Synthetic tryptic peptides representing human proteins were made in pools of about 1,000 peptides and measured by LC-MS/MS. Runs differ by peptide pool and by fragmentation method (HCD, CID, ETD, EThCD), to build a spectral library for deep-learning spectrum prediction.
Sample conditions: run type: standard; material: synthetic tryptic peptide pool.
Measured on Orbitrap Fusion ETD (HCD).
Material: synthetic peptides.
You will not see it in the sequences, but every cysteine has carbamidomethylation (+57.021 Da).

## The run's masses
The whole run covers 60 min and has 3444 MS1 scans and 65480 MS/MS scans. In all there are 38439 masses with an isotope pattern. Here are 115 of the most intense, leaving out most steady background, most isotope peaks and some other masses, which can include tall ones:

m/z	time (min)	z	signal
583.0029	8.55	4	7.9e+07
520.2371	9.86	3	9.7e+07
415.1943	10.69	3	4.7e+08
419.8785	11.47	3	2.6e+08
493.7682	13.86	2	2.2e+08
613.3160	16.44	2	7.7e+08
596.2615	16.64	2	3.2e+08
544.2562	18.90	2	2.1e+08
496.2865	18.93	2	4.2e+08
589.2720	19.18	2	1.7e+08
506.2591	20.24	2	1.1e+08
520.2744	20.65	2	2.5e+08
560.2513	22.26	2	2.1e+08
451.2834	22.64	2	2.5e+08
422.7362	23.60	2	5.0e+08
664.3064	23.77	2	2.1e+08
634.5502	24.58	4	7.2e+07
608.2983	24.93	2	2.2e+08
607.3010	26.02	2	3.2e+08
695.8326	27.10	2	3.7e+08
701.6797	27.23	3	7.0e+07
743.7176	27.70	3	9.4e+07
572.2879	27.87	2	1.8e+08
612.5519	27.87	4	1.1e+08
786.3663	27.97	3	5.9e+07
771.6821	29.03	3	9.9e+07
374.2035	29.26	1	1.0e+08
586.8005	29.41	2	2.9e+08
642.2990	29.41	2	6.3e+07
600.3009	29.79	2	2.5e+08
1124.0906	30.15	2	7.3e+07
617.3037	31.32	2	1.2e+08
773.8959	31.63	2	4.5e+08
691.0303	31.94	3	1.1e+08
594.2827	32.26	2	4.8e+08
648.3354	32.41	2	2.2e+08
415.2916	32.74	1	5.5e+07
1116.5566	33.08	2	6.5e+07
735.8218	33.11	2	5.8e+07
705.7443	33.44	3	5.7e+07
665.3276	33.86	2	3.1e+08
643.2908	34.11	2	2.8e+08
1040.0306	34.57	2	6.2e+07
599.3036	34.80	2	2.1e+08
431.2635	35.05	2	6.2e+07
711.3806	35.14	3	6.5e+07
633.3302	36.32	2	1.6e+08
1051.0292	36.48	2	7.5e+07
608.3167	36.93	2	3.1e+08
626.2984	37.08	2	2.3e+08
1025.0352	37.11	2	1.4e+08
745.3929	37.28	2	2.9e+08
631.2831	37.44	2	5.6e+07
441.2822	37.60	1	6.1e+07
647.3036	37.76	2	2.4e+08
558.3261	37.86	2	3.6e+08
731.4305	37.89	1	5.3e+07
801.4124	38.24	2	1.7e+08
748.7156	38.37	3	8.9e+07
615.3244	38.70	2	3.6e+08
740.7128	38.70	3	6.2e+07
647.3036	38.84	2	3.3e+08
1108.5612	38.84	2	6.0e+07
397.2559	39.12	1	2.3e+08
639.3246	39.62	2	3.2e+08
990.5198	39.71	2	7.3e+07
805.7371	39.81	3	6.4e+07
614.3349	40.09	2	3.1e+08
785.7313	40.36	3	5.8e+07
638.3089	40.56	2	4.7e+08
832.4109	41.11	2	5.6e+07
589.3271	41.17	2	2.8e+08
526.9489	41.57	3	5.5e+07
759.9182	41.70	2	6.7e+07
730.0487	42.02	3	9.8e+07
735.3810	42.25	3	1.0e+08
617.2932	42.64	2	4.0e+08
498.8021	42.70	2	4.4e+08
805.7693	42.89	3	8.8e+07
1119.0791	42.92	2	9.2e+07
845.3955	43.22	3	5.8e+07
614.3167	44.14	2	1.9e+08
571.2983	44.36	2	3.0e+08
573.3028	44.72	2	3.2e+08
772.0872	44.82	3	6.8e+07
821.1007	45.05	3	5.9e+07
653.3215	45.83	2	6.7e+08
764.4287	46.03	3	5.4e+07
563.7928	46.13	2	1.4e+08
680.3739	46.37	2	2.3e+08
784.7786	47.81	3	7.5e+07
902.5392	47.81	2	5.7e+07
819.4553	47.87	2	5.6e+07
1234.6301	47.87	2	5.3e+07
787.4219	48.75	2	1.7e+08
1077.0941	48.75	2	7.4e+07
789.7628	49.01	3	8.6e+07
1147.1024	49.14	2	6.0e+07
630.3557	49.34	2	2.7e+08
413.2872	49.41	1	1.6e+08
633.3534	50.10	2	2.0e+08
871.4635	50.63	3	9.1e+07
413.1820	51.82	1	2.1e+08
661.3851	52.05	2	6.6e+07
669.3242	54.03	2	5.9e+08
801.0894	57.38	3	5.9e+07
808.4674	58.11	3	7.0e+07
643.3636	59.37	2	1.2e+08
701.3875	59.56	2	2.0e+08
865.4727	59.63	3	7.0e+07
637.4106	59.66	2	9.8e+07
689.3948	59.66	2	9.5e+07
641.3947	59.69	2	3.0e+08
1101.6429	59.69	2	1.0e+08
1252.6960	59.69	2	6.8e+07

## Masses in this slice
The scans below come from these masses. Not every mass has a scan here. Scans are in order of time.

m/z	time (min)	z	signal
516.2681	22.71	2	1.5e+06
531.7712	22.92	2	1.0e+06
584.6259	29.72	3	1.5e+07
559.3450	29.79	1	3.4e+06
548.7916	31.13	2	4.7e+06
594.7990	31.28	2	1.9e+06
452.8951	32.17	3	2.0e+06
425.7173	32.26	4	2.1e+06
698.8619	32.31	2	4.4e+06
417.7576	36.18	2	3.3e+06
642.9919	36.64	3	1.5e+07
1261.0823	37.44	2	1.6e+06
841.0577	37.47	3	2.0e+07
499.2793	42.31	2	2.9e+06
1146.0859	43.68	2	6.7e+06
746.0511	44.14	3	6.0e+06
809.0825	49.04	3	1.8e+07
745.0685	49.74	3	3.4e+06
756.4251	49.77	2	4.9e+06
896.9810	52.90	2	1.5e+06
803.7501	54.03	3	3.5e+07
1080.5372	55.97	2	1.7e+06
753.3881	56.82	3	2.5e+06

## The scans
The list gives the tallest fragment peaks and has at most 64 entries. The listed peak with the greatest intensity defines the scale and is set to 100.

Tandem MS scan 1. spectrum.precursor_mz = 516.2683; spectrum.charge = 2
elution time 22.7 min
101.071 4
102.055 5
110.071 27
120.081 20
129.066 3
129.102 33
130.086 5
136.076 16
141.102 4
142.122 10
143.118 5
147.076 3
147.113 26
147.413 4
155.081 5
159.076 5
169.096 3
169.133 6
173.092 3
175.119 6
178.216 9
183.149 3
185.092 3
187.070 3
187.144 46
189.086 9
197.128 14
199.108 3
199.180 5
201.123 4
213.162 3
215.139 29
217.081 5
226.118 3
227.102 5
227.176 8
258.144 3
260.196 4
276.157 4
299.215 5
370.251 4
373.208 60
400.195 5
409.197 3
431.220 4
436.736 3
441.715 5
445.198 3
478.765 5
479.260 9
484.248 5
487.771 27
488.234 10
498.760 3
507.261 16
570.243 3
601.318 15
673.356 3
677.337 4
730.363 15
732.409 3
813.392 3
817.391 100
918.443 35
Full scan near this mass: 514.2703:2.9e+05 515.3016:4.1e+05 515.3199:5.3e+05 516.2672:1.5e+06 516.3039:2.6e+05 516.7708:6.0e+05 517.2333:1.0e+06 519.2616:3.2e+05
Peak assignments:
147.113: y1+ +K
276.157: y2+ +E
373.208: y3+ +P
488.234: y4+ +D
601.318: y5+ +L
730.363: y6+ +E
817.391: y7+ +S
409.197: y7++
918.443: y8+ +T
215.139: b2+ +LT
431.220: b4+ +SE
129.102: y1-H2O+
130.086: y1-NH3+
258.144: y2-H2O+
400.195: y7-H2O++
197.128: b2-H2O+
187.144: a2+
507.261: parent-H2O++
189.086: TS internal
199.108: PE-CO internal
217.081: SE internal
227.102: PE internal
445.198: SELD internal
102.055: imm(E)
Top candidate: LTSELDPEK
Certainty: almost certain

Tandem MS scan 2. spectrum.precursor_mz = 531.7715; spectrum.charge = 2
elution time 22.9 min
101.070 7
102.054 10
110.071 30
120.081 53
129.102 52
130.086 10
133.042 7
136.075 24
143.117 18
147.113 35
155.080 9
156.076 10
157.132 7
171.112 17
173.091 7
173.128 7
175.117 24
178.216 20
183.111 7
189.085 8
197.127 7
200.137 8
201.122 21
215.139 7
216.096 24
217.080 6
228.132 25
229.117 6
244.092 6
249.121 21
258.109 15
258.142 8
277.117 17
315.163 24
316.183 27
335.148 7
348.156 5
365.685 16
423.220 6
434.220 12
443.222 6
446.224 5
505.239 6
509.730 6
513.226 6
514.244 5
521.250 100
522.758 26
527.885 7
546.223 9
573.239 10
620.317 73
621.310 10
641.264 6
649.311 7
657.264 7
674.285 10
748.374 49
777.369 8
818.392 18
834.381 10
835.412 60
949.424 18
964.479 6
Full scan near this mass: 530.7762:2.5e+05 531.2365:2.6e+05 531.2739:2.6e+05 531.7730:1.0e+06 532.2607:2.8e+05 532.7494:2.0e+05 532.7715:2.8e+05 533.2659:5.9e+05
Peak assignments:
175.117: y1+ +R
335.148: y2+ +C
434.220: y3+ +V
521.250: y4+ +S
620.317: y5+ +V
748.374: y6+ +Q
835.412: y7+ +S
228.132: b3+ +GGL
315.163: b4+ +S
443.222: b5+ +Q
365.685: y6-H2O++
818.392: y7-NH3+
200.137: a3+
522.758: parent-H2O++
143.117: GL-CO internal
171.112: GL internal
173.128: LS-CO internal
183.111: LS-H2O internal
201.122: LS internal
216.096: SQ internal
258.142: GLS internal
101.070: imm(Q)
133.042: imm(C(cam))
621.310: y5+ M+1
Top candidate: GGLSQVSVCR
Certainty: almost certain

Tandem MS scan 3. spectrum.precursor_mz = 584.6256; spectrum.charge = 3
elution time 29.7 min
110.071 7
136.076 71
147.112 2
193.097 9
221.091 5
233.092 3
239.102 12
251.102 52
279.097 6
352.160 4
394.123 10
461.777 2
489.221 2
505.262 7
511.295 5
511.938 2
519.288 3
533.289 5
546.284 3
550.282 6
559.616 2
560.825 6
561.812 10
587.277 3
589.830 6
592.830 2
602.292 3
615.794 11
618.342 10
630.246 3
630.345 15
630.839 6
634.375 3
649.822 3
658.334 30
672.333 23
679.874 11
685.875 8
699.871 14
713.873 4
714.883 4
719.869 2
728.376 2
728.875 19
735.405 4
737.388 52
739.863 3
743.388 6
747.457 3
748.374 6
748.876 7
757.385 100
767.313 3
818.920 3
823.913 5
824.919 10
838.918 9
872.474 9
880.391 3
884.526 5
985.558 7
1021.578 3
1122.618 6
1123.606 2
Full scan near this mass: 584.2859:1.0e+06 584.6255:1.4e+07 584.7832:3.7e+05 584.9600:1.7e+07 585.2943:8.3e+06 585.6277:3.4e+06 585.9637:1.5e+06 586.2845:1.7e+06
Peak assignments:
239.102: y2+ +YG
872.474: y8+
985.558: y9+ +L
1122.618: y10+ +H
561.812: y10++
630.345: y11++ +H
679.874: y12++ +V
737.388: y13++ +D
818.920: y14++ +Y
546.284: y14+++
279.097: b2+ +DY
394.123: b3+ +D
630.246: b5+ +VH
767.313: b6+ +H
880.391: b7+ +L
587.277: b9++ +HR
615.794: b10++ +G
672.333: b11++ +L
728.875: b12++ +L
757.385: b13++ +G
838.918: b14++ +Y
221.091: y2-H2O+
719.869: b12-H2O++
748.374: b13-H2O++
748.876: b13-NH3++
251.102: a2+
352.160: DVH internal
489.221: DVHH internal
110.071: imm(H)
136.076: imm(Y)
630.839: y11++ M+1
1123.606: y10+ M+1
Top candidate: DYDVHHLHRGLLGYG
Certainty: almost certain

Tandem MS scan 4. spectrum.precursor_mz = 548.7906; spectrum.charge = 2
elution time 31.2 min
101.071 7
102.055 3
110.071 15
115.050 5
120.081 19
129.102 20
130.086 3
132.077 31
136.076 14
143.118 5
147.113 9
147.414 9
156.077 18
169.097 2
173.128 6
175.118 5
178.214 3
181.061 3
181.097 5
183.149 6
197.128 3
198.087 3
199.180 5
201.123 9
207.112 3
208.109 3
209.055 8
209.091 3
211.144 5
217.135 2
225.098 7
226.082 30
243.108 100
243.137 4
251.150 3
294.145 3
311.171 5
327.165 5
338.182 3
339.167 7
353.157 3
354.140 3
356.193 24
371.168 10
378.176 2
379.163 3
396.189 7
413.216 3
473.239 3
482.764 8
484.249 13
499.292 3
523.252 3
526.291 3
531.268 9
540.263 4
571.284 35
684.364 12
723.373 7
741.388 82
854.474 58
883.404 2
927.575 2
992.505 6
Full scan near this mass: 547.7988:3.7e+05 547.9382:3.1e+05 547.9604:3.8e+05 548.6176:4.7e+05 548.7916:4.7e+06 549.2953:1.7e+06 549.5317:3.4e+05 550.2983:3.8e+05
Peak assignments:
156.077: y1+ +H
371.168: y3+ +QS
484.249: y4+ +L
571.284: y5+ +S
684.364: y6+ +L
741.388: y7+ +G
243.108: b2+ +NQ
356.193: b3+ +L
413.216: b4+ +G
526.291: b5+ +L
854.474: b8+ +SLQ
353.157: y3-H2O+
354.140: y3-NH3+
723.373: y7-H2O+
482.764: y9-H2O++
225.098: b2-H2O+
226.082: b2-NH3+
338.182: b3-H2O+
339.167: b3-NH3+
396.189: b4-NH3+
173.128: LS-CO internal
201.123: LS internal
101.071: imm(Q)
110.071: imm(H)
Top candidate: NQLGLSLQSH
Certainty: almost certain

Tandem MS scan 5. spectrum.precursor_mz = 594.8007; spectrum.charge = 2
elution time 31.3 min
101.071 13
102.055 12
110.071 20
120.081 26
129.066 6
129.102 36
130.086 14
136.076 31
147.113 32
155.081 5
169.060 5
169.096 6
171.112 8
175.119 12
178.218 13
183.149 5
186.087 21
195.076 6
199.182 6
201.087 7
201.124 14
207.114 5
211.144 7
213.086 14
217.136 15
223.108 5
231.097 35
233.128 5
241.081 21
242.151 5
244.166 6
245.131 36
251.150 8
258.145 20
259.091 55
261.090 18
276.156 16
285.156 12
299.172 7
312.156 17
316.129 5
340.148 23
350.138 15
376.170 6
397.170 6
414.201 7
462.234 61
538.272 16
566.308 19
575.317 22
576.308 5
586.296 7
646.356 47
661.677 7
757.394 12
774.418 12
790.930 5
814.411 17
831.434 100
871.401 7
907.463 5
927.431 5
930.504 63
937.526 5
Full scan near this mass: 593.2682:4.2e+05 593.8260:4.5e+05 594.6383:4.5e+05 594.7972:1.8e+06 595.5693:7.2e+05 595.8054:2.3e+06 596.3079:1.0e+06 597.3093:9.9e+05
Peak assignments:
147.113: y1+ +K
276.156: y2+ +E
462.234: y3+ +W
575.317: y4+ +I
646.356: y5+ +A
774.418: y6+ +Q
831.434: y7+ +G
930.504: y8+ +V
259.091: b2+ +EE
129.102: y1-H2O+
130.086: y1-NH3+
258.145: y2-H2O+
757.394: y6-NH3+
814.411: y7-NH3+
241.081: b2-H2O+
340.148: b3-H2O+
397.170: b4-H2O+
102.055: a1+
231.097: a2+
186.087: GQ internal
285.156: VGQ internal
316.129: WE internal
414.201: EVGQ internal
101.071: imm(Q)
Top candidate: EEVGQAIWEK
Certainty: almost certain

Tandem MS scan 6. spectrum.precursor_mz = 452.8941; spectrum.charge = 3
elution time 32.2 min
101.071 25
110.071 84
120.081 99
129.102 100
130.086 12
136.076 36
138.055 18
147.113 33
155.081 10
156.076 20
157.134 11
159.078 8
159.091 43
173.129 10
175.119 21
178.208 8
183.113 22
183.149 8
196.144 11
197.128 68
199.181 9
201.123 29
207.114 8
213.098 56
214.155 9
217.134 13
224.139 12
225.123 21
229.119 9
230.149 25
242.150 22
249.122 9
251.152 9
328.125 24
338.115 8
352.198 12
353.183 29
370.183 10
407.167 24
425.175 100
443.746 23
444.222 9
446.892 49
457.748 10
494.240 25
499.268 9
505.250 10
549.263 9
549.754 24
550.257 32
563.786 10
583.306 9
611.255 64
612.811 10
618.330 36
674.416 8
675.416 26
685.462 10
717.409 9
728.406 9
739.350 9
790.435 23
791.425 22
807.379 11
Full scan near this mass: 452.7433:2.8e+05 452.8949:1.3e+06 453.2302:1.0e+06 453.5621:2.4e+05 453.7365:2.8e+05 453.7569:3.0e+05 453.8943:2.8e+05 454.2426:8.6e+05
Peak assignments:
213.098: y2+ +HG
328.125: y3+ +D
425.175: y4+ +P
611.255: y5+ +W
739.350: y6+ +K
370.183: y6++
494.240: y8++ +FT
242.150: b2+ +QL
618.330: b5+ +QFT
407.167: y4-H2O+
549.263: y9-H2O++
549.754: y9-NH3++
224.139: b2-H2O+
225.123: b2-NH3+
352.198: b3-H2O+
353.183: b3-NH3+
499.268: b4-H2O+
728.406: b6-H2O+
457.748: b7-H2O++
563.786: b9-H2O++
101.071: a1+
214.155: a2+
446.892: parent-H2O+++
230.149: TK internal
249.122: FT internal
110.071: imm(H)
120.081: imm(F)
159.091: imm(W)
550.257: y9-NH3++ M+1
Top candidate: QLQFTKWPDHG
Certainty: almost certain

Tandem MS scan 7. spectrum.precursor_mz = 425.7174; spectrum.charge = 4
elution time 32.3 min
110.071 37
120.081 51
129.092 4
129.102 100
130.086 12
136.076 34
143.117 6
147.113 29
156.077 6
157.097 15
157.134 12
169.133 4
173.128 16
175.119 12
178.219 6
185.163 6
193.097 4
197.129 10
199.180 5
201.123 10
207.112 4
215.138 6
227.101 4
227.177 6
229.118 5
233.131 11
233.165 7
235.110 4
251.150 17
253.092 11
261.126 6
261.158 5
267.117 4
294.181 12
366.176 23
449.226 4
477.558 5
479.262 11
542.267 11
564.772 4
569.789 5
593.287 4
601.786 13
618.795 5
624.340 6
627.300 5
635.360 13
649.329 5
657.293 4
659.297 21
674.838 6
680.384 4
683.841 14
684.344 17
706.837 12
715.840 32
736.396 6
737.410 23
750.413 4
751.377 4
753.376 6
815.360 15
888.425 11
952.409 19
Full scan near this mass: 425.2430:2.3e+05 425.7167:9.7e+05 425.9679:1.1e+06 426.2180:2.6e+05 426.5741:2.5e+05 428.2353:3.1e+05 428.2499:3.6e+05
Peak assignments:
147.113: y1+ +K
294.181: y2+ +F
542.267: y4+ +TM[Oxidation]
657.293: y5+ +D
815.360: y7+ +GT
952.409: y8+ +H
601.786: y10++ +HL
659.297: y11++ +D
715.840: y12++ +L
477.558: y12+++
635.360: b6+
129.102: y1-H2O+
130.086: y1-NH3+
593.287: y5-CH4SO+
888.425: y8-CH4SO+
569.789: y10-CH4SO++
627.300: y11-CH4SO++
683.841: y12-CH4SO++
706.837: y12-H2O++
143.117: a2+
366.176: LDH internal
479.262: LDHL internal
110.071: imm(H)
120.081: imm(F)
684.344: y12-CH4SO++ M+1
Top candidate: LGVLDHLHGTDTM[Oxidation]FK
Certainty: almost certain

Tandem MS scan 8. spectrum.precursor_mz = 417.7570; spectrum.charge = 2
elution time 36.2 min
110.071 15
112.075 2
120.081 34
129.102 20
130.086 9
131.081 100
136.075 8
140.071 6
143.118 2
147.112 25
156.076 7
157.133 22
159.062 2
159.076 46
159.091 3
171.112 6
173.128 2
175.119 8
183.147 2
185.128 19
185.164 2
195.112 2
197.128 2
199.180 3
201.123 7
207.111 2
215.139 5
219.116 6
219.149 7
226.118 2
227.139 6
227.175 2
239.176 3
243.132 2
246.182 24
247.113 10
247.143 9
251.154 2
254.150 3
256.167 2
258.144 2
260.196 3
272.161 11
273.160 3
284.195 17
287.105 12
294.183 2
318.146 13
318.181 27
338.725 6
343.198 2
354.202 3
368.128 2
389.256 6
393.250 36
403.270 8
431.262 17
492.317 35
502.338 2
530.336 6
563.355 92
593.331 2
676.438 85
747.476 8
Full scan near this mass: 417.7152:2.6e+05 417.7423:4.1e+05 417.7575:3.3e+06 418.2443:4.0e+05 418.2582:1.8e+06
Peak assignments:
147.112: y1+ +K
246.182: y2+ +V
393.250: y3+ +F
492.317: y4+ +V
563.355: y5+ +A
676.438: y6+ +L
338.725: y6++
747.476: y7+ +A
159.076: b2+ +SA
272.161: b3+ +L
343.198: b4+ +A
129.102: y1-H2O+
130.086: y1-NH3+
254.150: b3-H2O+
131.081: a2+
143.118: AV-CO internal
157.133: AL-CO internal
171.112: AV internal
185.128: AL internal
219.149: VF-CO internal
247.143: VF internal
256.167: ALA internal
284.195: LAV internal
318.181: AVF internal
431.262: LAVF internal
120.081: imm(F)
273.160: b3+ M+1
Top candidate: SALAVFVK
Certainty: almost certain

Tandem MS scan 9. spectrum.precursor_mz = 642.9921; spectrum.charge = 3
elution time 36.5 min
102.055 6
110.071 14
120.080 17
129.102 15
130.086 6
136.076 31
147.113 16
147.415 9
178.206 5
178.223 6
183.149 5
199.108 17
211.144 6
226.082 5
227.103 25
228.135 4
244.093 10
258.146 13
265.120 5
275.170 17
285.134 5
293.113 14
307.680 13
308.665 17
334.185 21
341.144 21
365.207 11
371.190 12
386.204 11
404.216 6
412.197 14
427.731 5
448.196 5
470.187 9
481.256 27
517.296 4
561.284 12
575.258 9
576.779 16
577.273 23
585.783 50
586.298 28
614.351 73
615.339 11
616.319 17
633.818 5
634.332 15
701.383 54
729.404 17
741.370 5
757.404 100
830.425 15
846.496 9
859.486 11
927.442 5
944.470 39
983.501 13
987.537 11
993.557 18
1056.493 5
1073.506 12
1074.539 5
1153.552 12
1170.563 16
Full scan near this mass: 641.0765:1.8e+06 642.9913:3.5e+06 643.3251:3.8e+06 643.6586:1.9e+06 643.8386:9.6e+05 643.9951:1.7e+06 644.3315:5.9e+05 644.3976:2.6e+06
Peak assignments:
147.113: y1+ +K
275.170: y2+ +Q
404.216: y3+ +E
517.296: y4+ +L
614.351: y5+ +P
307.680: y5++
701.383: y6+ +S
830.425: y7+ +E
944.470: y8+ +N
1073.506: y9+ +E
1170.563: y10+ +P
585.783: y10++
334.185: b3+ +PVH
481.256: b4+ +F
757.404: b6+ +YI
427.731: b7++ +P
983.501: b8+ +E
129.102: y1-H2O+
130.086: y1-NH3+
258.146: y2-NH3+
386.204: y3-H2O+
927.442: y8-NH3+
1056.493: y9-NH3+
576.779: y10-H2O++
577.273: y10-NH3++
633.818: y11-NH3++
729.404: a6+
183.149: IP-CO internal
199.108: PE-CO internal
211.144: IP internal
226.082: EN-H2O internal
227.103: PE internal
244.093: EN internal
285.134: HF internal
341.144: PEN internal
371.190: LEQ internal
448.196: HFY internal
470.187: PENE internal
561.284: HFYI internal
102.055: imm(E)
110.071: imm(H)
120.080: imm(F)
136.076: imm(Y)
Top candidate: PVHFYIPENESPLEQK
Certainty: almost certain

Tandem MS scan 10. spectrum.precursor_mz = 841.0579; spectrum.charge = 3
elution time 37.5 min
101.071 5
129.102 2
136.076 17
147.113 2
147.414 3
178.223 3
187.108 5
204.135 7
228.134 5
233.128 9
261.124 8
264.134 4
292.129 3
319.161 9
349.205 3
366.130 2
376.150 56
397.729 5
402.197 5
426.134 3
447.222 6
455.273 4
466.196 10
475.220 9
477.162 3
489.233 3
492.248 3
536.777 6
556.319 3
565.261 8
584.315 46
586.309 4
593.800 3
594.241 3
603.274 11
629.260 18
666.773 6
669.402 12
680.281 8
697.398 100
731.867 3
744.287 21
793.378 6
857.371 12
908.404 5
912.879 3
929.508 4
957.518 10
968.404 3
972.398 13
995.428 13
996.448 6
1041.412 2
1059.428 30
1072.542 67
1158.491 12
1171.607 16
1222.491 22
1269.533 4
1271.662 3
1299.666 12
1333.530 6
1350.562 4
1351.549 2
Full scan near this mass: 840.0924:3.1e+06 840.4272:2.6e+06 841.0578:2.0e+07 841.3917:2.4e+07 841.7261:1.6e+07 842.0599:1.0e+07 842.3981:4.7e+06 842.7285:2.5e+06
Peak assignments:
147.113: y1+ +K
204.135: y2+ +G
319.161: y3+ +D
466.196: y4+ +M[Oxidation]
629.260: y5+ +Y
744.287: y6+ +D
857.371: y7+ +I
972.398: y8+ +D
1059.428: y9+ +S
1222.491: y10+ +Y
1350.562: y11+ +Q
912.879: y15++
455.273: b4+
584.315: b5+ +E
697.398: b6+ +I
349.205: b6++
397.729: b7++ +P
957.518: b8+ +Y
1072.542: b9+ +D
536.777: b9++
1171.607: b10+ +V
586.309: b10++
1299.666: b11+ +Q
731.867: b12++ +Y
129.102: y1-H2O+
187.108: y2-NH3+
402.197: y4-CH4SO+
565.261: y5-CH4SO+
680.281: y6-CH4SO+
793.378: y7-CH4SO+
908.404: y8-CH4SO+
995.428: y9-CH4SO+
1041.412: y9-H2O+
1158.491: y10-CH4SO+
1333.530: y11-NH3+
666.773: y11-H2O++
556.319: a5+
669.402: a6+
929.508: a8+
1271.662: a11+
228.134: VQ internal
233.128: PY-CO internal
261.124: PY internal
264.134: QY-CO internal
292.129: QY internal
366.130: YSD internal
376.150: PYD internal
426.134: DYM[Oxidation] internal
475.220: PYDV internal
489.233: IPYD internal
603.274: PYDVQ internal
101.071: imm(Q)
996.448: y9-CH4SO+ M+1
1351.549: y11+ M+1
Top candidate: NRLAEIPYDVQYSDIDYM[Oxidation]DGK
Certainty: almost certain

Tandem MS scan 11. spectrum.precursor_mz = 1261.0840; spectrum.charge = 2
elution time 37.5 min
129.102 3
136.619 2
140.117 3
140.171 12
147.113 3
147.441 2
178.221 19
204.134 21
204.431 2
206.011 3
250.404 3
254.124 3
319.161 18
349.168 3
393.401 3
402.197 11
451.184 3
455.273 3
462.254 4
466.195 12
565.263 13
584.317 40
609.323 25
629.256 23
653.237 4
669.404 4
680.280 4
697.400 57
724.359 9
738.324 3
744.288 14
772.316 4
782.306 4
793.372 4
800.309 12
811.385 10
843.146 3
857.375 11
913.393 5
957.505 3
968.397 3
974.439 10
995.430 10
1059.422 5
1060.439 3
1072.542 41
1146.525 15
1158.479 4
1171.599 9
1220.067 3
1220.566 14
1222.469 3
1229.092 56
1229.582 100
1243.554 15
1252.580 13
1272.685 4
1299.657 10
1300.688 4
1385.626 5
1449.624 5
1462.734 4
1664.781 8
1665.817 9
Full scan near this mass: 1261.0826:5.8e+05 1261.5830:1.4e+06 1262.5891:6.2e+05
The same neutral mass as scan 10, at another charge and at about the same time. The peaks in common include scan 10's y2+, y3+, y4+, y5+, y6+, y7+, y9+ and y10+.
Peak assignments:
147.113: y1+ +K
204.134: y2+ +G
319.161: y3+ +D
466.195: y4+ +M[Oxidation]
629.256: y5+ +Y
744.288: y6+ +D
857.375: y7+ +I
1059.422: y9+ +SD
1222.469: y10+ +Y
1449.624: y12+ +VQ
455.273: b4+
584.317: b5+ +E
697.400: b6+ +I
957.505: b8+ +PY
1072.542: b9+ +D
1171.599: b10+ +V
1299.657: b11+ +Q
1462.734: b12+ +Y
1664.781: b14+ +SD
129.102: y1-H2O+
402.197: y4-CH4SO+
565.263: y5-CH4SO+
680.280: y6-CH4SO+
793.372: y7-CH4SO+
995.430: y9-CH4SO+
1158.479: y10-CH4SO+
1385.626: y12-CH4SO+
1060.439: y18-H2O++
254.124: b2-NH3+
669.404: a6+
1229.092: parent-CH4SO++
1252.580: parent-NH3++
1229.582: parent-CH4SO++ M+1
Top candidate: NRLAEIPYDVQYSDIDYM[Oxidation]DGK
Certainty: almost certain

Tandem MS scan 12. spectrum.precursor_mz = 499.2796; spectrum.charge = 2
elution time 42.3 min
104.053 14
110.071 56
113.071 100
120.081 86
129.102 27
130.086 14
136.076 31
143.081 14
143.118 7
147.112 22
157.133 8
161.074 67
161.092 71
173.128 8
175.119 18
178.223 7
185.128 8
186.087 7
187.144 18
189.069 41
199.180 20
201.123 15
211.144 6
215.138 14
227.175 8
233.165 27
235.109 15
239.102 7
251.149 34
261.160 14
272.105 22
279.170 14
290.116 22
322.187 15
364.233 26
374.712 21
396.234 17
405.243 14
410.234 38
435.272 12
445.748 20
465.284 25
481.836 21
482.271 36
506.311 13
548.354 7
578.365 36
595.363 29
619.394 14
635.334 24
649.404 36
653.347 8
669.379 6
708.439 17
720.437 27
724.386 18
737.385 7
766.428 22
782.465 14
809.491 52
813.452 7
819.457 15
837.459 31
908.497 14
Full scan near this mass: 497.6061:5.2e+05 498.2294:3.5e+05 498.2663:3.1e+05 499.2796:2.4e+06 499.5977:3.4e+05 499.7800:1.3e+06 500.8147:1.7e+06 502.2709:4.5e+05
Peak assignments:
161.092: y2+ +AA
482.271: y5+ +HLA
595.363: y6+ +L
708.439: y7+ +L
809.491: y8+ +T
405.243: y8++
189.069: b2+ +GM
290.116: b3+ +T
653.347: b6+ +LLH
766.428: b7+ +L
837.459: b8+ +A
908.497: b9+ +A
143.081: y2-H2O+
396.234: y8-H2O++
272.105: b3-H2O+
635.334: b6-H2O+
374.712: b7-H2O++
819.457: b8-H2O+
410.234: b8-H2O++
445.748: b9-H2O++
161.074: a2+
157.133: LA-CO internal
185.128: LA internal
187.144: TL-CO internal
199.180: LL-CO internal
215.138: TL internal
227.175: LL internal
251.149: LH internal
322.187: HLA internal
364.233: LLH internal
435.272: LHLA internal
465.284: TLLH internal
104.053: imm(M)
110.071: imm(H)
Top candidate: GMTLLHLAAA
Certainty: almost certain

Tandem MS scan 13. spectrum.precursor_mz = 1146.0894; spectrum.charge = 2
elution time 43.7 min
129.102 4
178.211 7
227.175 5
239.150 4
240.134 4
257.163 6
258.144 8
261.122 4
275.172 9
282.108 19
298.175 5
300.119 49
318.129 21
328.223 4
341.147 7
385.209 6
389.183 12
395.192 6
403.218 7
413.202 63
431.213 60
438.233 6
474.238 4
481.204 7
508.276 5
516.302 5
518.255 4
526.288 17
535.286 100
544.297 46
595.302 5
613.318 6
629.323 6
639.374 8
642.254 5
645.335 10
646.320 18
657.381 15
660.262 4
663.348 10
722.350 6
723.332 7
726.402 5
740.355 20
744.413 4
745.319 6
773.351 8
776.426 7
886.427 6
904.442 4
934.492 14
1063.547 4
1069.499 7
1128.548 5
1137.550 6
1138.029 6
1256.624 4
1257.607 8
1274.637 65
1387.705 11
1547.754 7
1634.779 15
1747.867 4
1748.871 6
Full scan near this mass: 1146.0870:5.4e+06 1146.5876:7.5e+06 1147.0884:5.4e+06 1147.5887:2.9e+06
Peak assignments:
275.172: y2+ +QK
438.233: y3+ +Y
535.286: y4+ +P
663.348: y5+ +Q
776.426: y6+ +L
934.492: y8+ +GT
1063.547: y9+ +E
1274.637: y11+ +PN
1547.754: y13+ +CL
1634.779: y14+ +S
1747.867: y15+ +I
318.129: b3+ +DTT
431.213: b4+ +I
544.297: b5+ +I
657.381: b6+ +I
744.413: b7+ +S
904.442: b8+ +C
129.102: y1-H2O+
257.163: y2-H2O+
258.144: y2-NH3+
518.255: y4-NH3+
646.320: y5-NH3+
1256.624: y11-H2O+
1257.607: y11-NH3+
300.119: b3-H2O+
413.202: b4-H2O+
526.288: b5-H2O+
639.374: b6-H2O+
726.402: b7-H2O+
886.427: b8-H2O+
403.218: a4+
516.302: a5+
227.175: II internal
261.122: PY internal
328.223: TII internal
341.147: PNE internal
389.183: QPY internal
474.238: IISC internal
1748.871: y15+ M+1
Top candidate: DTTIIISCLPNEGTLQPYQK
Certainty: almost certain

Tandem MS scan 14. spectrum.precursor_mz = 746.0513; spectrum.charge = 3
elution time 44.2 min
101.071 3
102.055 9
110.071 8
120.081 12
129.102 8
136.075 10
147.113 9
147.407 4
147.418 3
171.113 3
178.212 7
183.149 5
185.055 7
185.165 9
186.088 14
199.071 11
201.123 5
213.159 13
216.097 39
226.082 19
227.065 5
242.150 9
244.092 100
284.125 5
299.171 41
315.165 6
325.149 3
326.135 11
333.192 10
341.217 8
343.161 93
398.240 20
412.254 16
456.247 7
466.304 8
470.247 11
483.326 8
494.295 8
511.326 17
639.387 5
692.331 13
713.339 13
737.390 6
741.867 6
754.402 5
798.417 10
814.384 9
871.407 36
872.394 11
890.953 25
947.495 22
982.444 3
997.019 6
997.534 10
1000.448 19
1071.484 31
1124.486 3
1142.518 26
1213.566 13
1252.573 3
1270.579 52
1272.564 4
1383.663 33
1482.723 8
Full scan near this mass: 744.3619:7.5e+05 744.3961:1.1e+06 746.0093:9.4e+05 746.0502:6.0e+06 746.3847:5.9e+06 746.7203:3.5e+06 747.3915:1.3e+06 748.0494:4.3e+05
Peak assignments:
147.113: y1+ +K
333.192: y2+ +W
470.247: y3+ +H
713.339: y6+ +GGE
814.384: y7+ +T
871.407: y8+ +G
1000.448: y9+ +E
1071.484: y10+ +A
1142.518: y11+ +A
1213.566: y12+ +A
1270.579: y13+ +G
1383.663: y14+ +L
692.331: y14++
1482.723: y15+ +V
741.867: y15++
798.417: y16++ +L
890.953: y18++ +GQ
947.495: y19++ +I
997.019: y20++ +V
244.092: b2+ +NE
343.161: b3+ +V
456.247: b4+ +I
754.402: b7+ +GQL
129.102: y1-H2O+
982.444: y9-H2O+
1252.573: y13-H2O+
226.082: b2-H2O+
227.065: b2-NH3+
325.149: b3-H2O+
326.135: b3-NH3+
737.390: b7-NH3+
216.097: a2+
315.165: a3+
171.113: IG internal
185.165: VI-CO internal
186.088: GQ internal
213.159: VI internal
242.150: QL internal
299.171: IGQ internal
341.217: QLV internal
398.240: VIGQ internal
412.254: IGQL internal
101.071: imm(Q)
102.055: imm(E)
110.071: imm(H)
997.534: y20++ M+1
Top candidate: NEVIGQLVLGAAAEGTGGEHWK
Certainty: almost certain

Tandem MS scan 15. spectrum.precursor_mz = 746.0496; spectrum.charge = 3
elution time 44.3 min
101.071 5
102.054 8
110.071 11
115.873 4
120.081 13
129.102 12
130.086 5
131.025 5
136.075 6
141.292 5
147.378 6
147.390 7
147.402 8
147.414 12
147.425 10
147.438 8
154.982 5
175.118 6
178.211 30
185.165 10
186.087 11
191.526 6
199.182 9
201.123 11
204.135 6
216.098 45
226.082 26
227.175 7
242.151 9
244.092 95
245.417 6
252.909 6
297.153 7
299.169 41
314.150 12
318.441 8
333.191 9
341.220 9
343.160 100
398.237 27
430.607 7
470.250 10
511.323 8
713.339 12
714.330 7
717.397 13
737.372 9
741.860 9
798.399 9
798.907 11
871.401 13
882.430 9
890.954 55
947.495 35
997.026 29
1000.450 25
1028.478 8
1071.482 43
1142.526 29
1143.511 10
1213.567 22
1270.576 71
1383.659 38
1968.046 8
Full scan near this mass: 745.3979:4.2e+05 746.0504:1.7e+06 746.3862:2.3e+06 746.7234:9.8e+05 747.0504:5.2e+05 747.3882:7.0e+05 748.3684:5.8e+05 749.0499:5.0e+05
The same precursor as scan 14 and at about the same time. The peaks in common include scan 14's y12+, y13+, y14+, y15++, y16++, y18++, y19++ and y20++.
Peak assignments:
333.191: y2+ +WK
470.250: y3+ +H
713.339: y6+ +GGE
871.401: y8+ +GT
1000.450: y9+ +E
1071.482: y10+ +A
1142.526: y11+ +A
1213.567: y12+ +A
1270.576: y13+ +G
1383.659: y14+ +L
741.860: y15++ +V
798.399: y16++ +L
890.954: y18++ +GQ
947.495: y19++ +I
997.026: y20++ +V
244.092: b2+ +NE
343.160: b3+ +V
129.102: y1-H2O+
130.086: y1-NH3+
882.430: y18-NH3++
226.082: b2-H2O+
737.372: b7-NH3+
216.098: a2+
186.087: GQ internal
242.151: QL internal
299.169: IGQ internal
341.220: QLV internal
398.237: VIGQ internal
101.071: imm(Q)
102.054: imm(E)
110.071: imm(H)
714.330: y6+ M+1
798.907: y16++ M+1
1143.511: y11+ M+1
Top candidate: NEVIGQLVLGAAAEGTGGEHWK
Certainty: almost certain

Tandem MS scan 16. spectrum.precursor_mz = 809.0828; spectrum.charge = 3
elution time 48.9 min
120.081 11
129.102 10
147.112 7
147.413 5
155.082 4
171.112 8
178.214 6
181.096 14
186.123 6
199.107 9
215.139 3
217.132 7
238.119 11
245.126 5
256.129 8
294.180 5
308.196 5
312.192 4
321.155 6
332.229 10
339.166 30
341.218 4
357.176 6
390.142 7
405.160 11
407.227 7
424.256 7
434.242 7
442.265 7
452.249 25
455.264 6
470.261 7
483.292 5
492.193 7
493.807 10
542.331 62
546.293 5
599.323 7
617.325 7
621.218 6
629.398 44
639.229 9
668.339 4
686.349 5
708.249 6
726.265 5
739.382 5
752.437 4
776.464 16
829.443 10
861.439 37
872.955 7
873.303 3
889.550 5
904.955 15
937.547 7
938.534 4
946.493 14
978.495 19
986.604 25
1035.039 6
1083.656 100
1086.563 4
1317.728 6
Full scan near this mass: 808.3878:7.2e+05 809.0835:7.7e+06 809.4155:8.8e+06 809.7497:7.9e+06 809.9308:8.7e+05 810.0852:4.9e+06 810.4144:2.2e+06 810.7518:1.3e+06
Peak assignments:
147.112: y1+ +K
332.229: y3+ +GK
629.398: y6+ +PTV
776.464: y7+ +F
889.550: y8+ +L
986.604: y9+ +P
493.807: y9++
1083.656: y10+ +P
542.331: y10++
1317.728: y12+ +SM[Oxidation]
739.382: y13++ +C
861.439: y15++ +PF
904.955: y16++ +S
978.495: y17++ +F
1035.039: y18++ +I
256.129: b3+ +TGP
357.176: b4+ +T
470.261: b5+ +I
617.325: b6+ +F
129.102: y1-H2O+
829.443: y15-CH4SO++
872.955: y16-CH4SO++
946.493: y17-CH4SO++
238.119: b3-H2O+
339.166: b4-H2O+
452.249: b5-H2O+
599.323: b6-H2O+
686.349: b7-H2O+
442.265: a5+
155.082: GP internal
171.112: PT-CO internal
181.096: PT-H2O internal
186.123: GK internal
199.107: PT internal
215.139: TI internal
217.132: PF-CO internal
245.126: PF internal
294.180: PTI-H2O internal
308.196: PPL internal
312.192: PTI internal
405.160: PFC internal
455.264: PPLF internal
483.292: PTVGK internal
492.193: SPFC internal
546.293: PTIFS internal
639.229: PFCSM[Oxidation] internal
120.081: imm(F)
Top candidate: TGPTIFSPFCSM[Oxidation]PPLFPTVGKK
Certainty: almost certain

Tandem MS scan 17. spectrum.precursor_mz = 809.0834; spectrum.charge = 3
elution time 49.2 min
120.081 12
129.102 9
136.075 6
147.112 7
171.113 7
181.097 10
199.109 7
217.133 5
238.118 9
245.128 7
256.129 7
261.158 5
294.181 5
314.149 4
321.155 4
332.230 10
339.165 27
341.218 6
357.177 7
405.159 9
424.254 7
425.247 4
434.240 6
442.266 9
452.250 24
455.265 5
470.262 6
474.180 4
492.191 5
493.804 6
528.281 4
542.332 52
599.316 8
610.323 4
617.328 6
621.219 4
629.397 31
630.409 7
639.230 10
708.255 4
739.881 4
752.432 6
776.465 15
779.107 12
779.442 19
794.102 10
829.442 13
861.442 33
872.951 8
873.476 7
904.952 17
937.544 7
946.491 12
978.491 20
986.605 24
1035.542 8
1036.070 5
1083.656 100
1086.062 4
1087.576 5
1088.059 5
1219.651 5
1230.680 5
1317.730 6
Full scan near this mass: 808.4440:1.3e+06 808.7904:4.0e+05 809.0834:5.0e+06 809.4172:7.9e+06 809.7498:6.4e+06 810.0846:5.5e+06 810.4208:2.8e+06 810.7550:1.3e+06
Same precursor as scan 16 and at about the same time. Shared peaks include scan 16's y9+, y9++, y10+, y10++, y12+, y15++, y16++ and y17++.
Peak assignments:
147.112: y1+ +K
332.230: y3+ +GK
629.397: y6+ +PTV
776.465: y7+ +F
986.605: y9+ +PL
493.804: y9++
1083.656: y10+ +P
542.332: y10++
1230.680: y11+ +M[Oxidation]
1317.730: y12+ +S
861.442: y15++ +PFC
904.952: y16++ +S
978.491: y17++ +F
256.129: b3+ +TGP
357.177: b4+ +T
470.262: b5+ +I
617.328: b6+ +F
129.102: y1-H2O+
829.442: y15-CH4SO++
872.951: y16-CH4SO++
946.491: y17-CH4SO++
238.118: b3-H2O+
339.165: b4-H2O+
452.250: b5-H2O+
599.316: b6-H2O+
442.266: a5+
171.113: PT-CO internal
181.097: PT-H2O internal
199.109: PT internal
217.133: PF-CO internal
245.128: PF internal
261.158: IF internal
405.159: PFC internal
455.265: PPLF internal
492.191: SPFC internal
639.230: PFCSM[Oxidation] internal
120.081: imm(F)
630.409: y6+ M+1
Top candidate: TGPTIFSPFCSM[Oxidation]PPLFPTVGKK
Certainty: almost certain

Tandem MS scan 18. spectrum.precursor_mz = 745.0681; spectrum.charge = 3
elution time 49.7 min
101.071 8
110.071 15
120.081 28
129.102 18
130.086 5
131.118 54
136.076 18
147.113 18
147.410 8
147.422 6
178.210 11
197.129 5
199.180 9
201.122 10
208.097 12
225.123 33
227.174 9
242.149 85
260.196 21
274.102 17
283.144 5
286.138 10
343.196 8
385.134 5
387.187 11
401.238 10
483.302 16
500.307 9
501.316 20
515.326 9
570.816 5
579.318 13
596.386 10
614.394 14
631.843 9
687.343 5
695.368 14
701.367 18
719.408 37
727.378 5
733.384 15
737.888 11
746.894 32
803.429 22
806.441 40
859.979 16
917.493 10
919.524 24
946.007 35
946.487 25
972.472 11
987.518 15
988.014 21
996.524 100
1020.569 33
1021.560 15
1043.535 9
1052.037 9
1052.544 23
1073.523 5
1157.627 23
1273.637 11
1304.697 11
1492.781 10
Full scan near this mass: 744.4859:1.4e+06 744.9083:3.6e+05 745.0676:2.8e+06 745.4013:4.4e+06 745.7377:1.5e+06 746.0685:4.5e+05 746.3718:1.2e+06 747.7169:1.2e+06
Peak assignments:
147.113: y1+ +K
260.196: y2+ +L
719.408: y6+
806.441: y7+ +S
919.524: y8+ +I
1020.569: y9+ +T
1157.627: y10+ +H
579.318: y10++
1304.697: y11+ +F
1492.781: y13+ +ST
746.894: y13++
803.429: y14++ +L
859.979: y15++ +L
917.493: y16++ +D
946.007: y17++ +G
996.524: y18++ +T
242.149: b2+ +LQ
343.196: b3+ +T
129.102: y1-H2O+
130.086: y1-NH3+
737.888: y13-H2O++
988.014: y18-NH3++
1052.037: y19-NH3++
225.123: b2-NH3+
199.180: LL-CO internal
201.122: LS internal
227.174: LL internal
274.102: TGD internal
286.138: GDL internal
387.187: TGDL internal
101.071: imm(Q)
110.071: imm(H)
120.081: imm(F)
1021.560: y9+ M+1
1052.544: y19-NH3++ M+1
Top candidate: LQTGDLLSTFHTISPSFQLK
Certainty: almost certain

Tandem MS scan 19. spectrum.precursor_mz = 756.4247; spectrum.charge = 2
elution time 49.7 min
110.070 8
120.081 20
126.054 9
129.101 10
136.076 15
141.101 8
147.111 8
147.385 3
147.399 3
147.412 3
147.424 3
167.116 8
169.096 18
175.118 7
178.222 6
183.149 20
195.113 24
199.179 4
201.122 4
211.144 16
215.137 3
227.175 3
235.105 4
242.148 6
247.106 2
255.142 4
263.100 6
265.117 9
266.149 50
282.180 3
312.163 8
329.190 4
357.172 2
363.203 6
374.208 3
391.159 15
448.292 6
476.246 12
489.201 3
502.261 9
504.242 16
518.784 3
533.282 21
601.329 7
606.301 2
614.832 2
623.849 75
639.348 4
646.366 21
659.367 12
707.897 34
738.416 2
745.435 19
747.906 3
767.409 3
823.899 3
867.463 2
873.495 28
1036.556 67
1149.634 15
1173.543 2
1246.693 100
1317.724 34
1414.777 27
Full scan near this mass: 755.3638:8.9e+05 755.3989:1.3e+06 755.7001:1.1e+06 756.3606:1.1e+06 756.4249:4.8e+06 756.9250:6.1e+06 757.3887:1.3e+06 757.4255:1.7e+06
Peak assignments:
175.118: y1+ +R
329.190: y3+ +GP
533.282: y5+ +GF
646.366: y6+ +L
745.435: y7+ +V
873.495: y8+ +Q
518.784: y9++ +Y
1149.634: y10+ +I
1246.693: y11+ +P
623.849: y11++
1317.724: y12+ +A
659.367: y12++
1414.777: y13+ +P
707.897: y13++
195.113: b2+ +PP
266.149: b3+ +A
363.203: b4+ +P
639.348: b6+ +IY
767.409: b7+ +Q
255.142: y2-NH3+
312.163: y3-NH3+
167.116: a2+
747.906: parent-NH3++
141.101: PA-CO internal
169.096: PA internal
183.149: PI-CO internal
211.144: PI internal
282.180: API internal
374.208: PIY internal
502.261: PIYQ internal
601.329: PIYQV internal
120.081: imm(F)
136.076: imm(Y)
Top candidate: PPAPIYQVLGFGPR
Certainty: almost certain

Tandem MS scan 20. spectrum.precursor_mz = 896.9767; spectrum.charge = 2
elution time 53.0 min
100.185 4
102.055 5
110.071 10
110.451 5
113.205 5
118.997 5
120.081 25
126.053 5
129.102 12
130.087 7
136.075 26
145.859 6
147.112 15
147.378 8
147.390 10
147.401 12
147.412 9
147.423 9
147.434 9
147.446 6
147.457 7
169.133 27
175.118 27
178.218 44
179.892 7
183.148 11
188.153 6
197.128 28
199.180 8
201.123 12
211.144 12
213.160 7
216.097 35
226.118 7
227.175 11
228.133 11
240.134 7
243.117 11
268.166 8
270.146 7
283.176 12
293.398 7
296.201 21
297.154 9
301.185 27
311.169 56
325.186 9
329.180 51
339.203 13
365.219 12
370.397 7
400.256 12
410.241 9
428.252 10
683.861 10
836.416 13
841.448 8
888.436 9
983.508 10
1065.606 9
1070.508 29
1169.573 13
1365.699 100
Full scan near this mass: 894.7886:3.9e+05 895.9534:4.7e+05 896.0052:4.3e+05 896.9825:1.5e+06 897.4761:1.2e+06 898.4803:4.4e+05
Peak assignments:
147.112: y1+ +K
836.416: y7+
1070.508: y9+ +SF
1169.573: y10+ +V
1365.699: y12+ +PV
216.097: b3+ +GAS
329.180: b4+ +L
428.252: b5+ +V
129.102: y1-H2O+
130.087: y1-NH3+
311.169: b4-H2O+
410.241: b5-H2O+
301.185: a4+
400.256: a5+
169.133: VP-CO internal
197.128: VP internal
201.123: SL internal
213.160: LV internal
296.201: VPV internal
102.055: imm(E)
120.081: imm(F)
Top candidate: GASLVPVVSFGENELFK
Certainty: almost certain

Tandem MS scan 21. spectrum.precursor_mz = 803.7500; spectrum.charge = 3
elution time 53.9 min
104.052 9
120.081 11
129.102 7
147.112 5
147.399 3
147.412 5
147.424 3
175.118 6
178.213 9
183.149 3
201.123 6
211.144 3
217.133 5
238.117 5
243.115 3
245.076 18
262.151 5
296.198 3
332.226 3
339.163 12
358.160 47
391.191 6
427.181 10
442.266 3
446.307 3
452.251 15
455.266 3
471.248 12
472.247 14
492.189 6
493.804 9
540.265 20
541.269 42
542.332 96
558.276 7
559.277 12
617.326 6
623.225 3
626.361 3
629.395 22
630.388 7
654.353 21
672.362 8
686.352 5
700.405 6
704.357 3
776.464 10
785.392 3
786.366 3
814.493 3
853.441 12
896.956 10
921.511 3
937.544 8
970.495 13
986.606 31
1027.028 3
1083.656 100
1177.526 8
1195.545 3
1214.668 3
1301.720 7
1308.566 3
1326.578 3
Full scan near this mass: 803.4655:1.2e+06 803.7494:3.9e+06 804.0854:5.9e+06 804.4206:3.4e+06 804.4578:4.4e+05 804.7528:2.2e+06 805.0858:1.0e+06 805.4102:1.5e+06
Against scan 16, the neutral mass is about 16.00 Da lighter. The peaks in common include scan 16's y1+, y3+, y6+, y7+, y9+, y9++, y10+ and y10++. Moved by the same mass, divided by the ion's charge: that scan's y12+ to 1301.720, y15++ to 853.441, y16++ to 896.956, y17++ to 970.495, y18++ to 1027.028.
Peak assignments:
147.112: y1+ +K
332.226: y3+ +GK
629.395: y6+ +PTV
776.464: y7+ +F
986.606: y9+ +PL
493.804: y9++
1083.656: y10+ +P
542.332: y10++
1301.720: y12+ +SM
853.441: y15++ +PFC
896.956: y16++ +S
970.495: y17++ +F
1027.028: y18++ +I
617.326: b6+
704.357: b7+ +S
1195.545: b11+
1326.578: b12+ +M
129.102: y1-H2O+
238.117: b3-H2O+
339.163: b4-H2O+
452.251: b5-H2O+
686.352: b7-H2O+
1177.526: b11-H2O+
1308.566: b12-H2O+
183.149: PL-CO internal
201.123: TV internal
211.144: PL internal
455.266: PPLF internal
492.189: SPFC internal
623.225: PFCSM internal
104.052: imm(M)
120.081: imm(F)
630.388: y6+ M+1
Top candidate: TGPTIFSPFCSMPPLFPTVGKK
Certainty: almost certain

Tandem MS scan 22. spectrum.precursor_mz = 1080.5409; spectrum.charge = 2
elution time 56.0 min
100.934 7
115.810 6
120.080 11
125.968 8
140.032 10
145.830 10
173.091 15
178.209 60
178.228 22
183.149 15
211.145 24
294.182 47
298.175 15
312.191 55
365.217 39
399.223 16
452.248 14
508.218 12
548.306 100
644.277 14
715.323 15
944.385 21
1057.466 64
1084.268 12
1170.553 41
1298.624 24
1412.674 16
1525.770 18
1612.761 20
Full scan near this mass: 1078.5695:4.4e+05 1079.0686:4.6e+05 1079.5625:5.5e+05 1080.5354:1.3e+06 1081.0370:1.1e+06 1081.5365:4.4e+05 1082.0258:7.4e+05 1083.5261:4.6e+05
Peak assignments:
548.306: y5+
644.277: b6+
715.323: b7+ +A
944.385: b9+ +DN
1057.466: b10+ +I
1170.553: b11+ +L
1298.624: b12+ +Q
1412.674: b13+ +N
1525.770: b14+ +L
1612.761: b15+ +S
173.091: TA internal
183.149: PL-CO internal
211.145: PL internal
294.182: PLT-H2O internal
298.175: LSP internal
312.191: PLT internal
399.223: SPLT internal
120.080: imm(F)
Top candidate: ANYSHAADNILQNLSPLTAF
Certainty: highly likely

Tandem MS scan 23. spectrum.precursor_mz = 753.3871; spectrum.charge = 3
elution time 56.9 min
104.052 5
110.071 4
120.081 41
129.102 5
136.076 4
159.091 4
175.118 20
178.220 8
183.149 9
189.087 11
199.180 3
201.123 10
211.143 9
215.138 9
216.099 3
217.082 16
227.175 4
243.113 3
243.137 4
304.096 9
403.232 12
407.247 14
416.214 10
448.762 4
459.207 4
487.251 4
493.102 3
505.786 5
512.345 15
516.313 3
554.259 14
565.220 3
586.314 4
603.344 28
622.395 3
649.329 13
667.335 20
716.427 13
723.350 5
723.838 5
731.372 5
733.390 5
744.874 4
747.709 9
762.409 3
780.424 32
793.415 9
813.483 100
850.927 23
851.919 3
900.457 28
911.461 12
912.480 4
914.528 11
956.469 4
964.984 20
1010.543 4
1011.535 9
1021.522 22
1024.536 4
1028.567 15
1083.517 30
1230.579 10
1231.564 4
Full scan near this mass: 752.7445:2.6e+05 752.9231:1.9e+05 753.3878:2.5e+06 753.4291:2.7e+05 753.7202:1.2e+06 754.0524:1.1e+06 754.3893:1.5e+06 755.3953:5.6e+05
Peak assignments:
175.118: y1+ +R
403.232: y3+ +LD
516.313: y4+ +I
603.344: y5+ +S
716.427: y6+ +L
813.483: y7+ +P
407.247: y7++
914.528: y8+ +T
1028.567: y9+ +N
554.259: b5+
667.335: b6+ +L
780.424: b7+ +I
911.461: b8+ +M
1083.517: b10+ +GD
1230.579: b11+ +F
586.314: y5-NH3+
448.762: y8-H2O++
1011.535: y9-NH3+
505.786: y9-H2O++
649.329: b6-H2O+
762.409: b7-H2O+
201.123: a2+
747.709: parent-NH3+++
183.149: PL-CO internal
199.180: LI-CO internal
211.143: PL internal
215.138: TL internal
216.099: NT internal
227.175: LI internal
304.096: MGD internal
104.052: imm(M)
110.071: imm(H)
120.081: imm(F)
1231.564: b11+ M+1
Top candidate: LDSHTLIMGDFNTPLSILDR
Certainty: almost certain

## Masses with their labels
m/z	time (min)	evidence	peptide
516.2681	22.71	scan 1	LTSELDPEK
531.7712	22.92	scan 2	GGLSQVSVCR
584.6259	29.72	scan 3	DYDVHHLHRGLLGYG
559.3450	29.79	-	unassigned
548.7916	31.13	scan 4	NQLGLSLQSH
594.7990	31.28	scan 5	EEVGQAIWEK
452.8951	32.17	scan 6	QLQFTKWPDHG
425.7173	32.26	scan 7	LGVLDHLHGTDTM[Oxidation]FK
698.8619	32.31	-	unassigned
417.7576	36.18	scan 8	SALAVFVK
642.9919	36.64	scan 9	PVHFYIPENESPLEQK
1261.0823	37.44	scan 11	NRLAEIPYDVQYSDIDYM[Oxidation]DGK
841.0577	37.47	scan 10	NRLAEIPYDVQYSDIDYM[Oxidation]DGK
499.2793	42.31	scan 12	GMTLLHLAAA
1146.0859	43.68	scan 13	DTTIIISCLPNEGTLQPYQK
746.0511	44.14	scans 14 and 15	NEVIGQLVLGAAAEGTGGEHWK
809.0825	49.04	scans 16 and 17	TGPTIFSPFCSM[Oxidation]PPLFPTVGKK
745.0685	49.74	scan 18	LQTGDLLSTFHTISPSFQLK
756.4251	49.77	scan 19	PPAPIYQVLGFGPR
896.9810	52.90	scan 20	GASLVPVVSFGENELFK
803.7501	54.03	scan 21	TGPTIFSPFCSMPPLFPTVGKK
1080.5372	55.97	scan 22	ANYSHAADNILQNLSPLTAF
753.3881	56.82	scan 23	LDSHTLIMGDFNTPLSILDR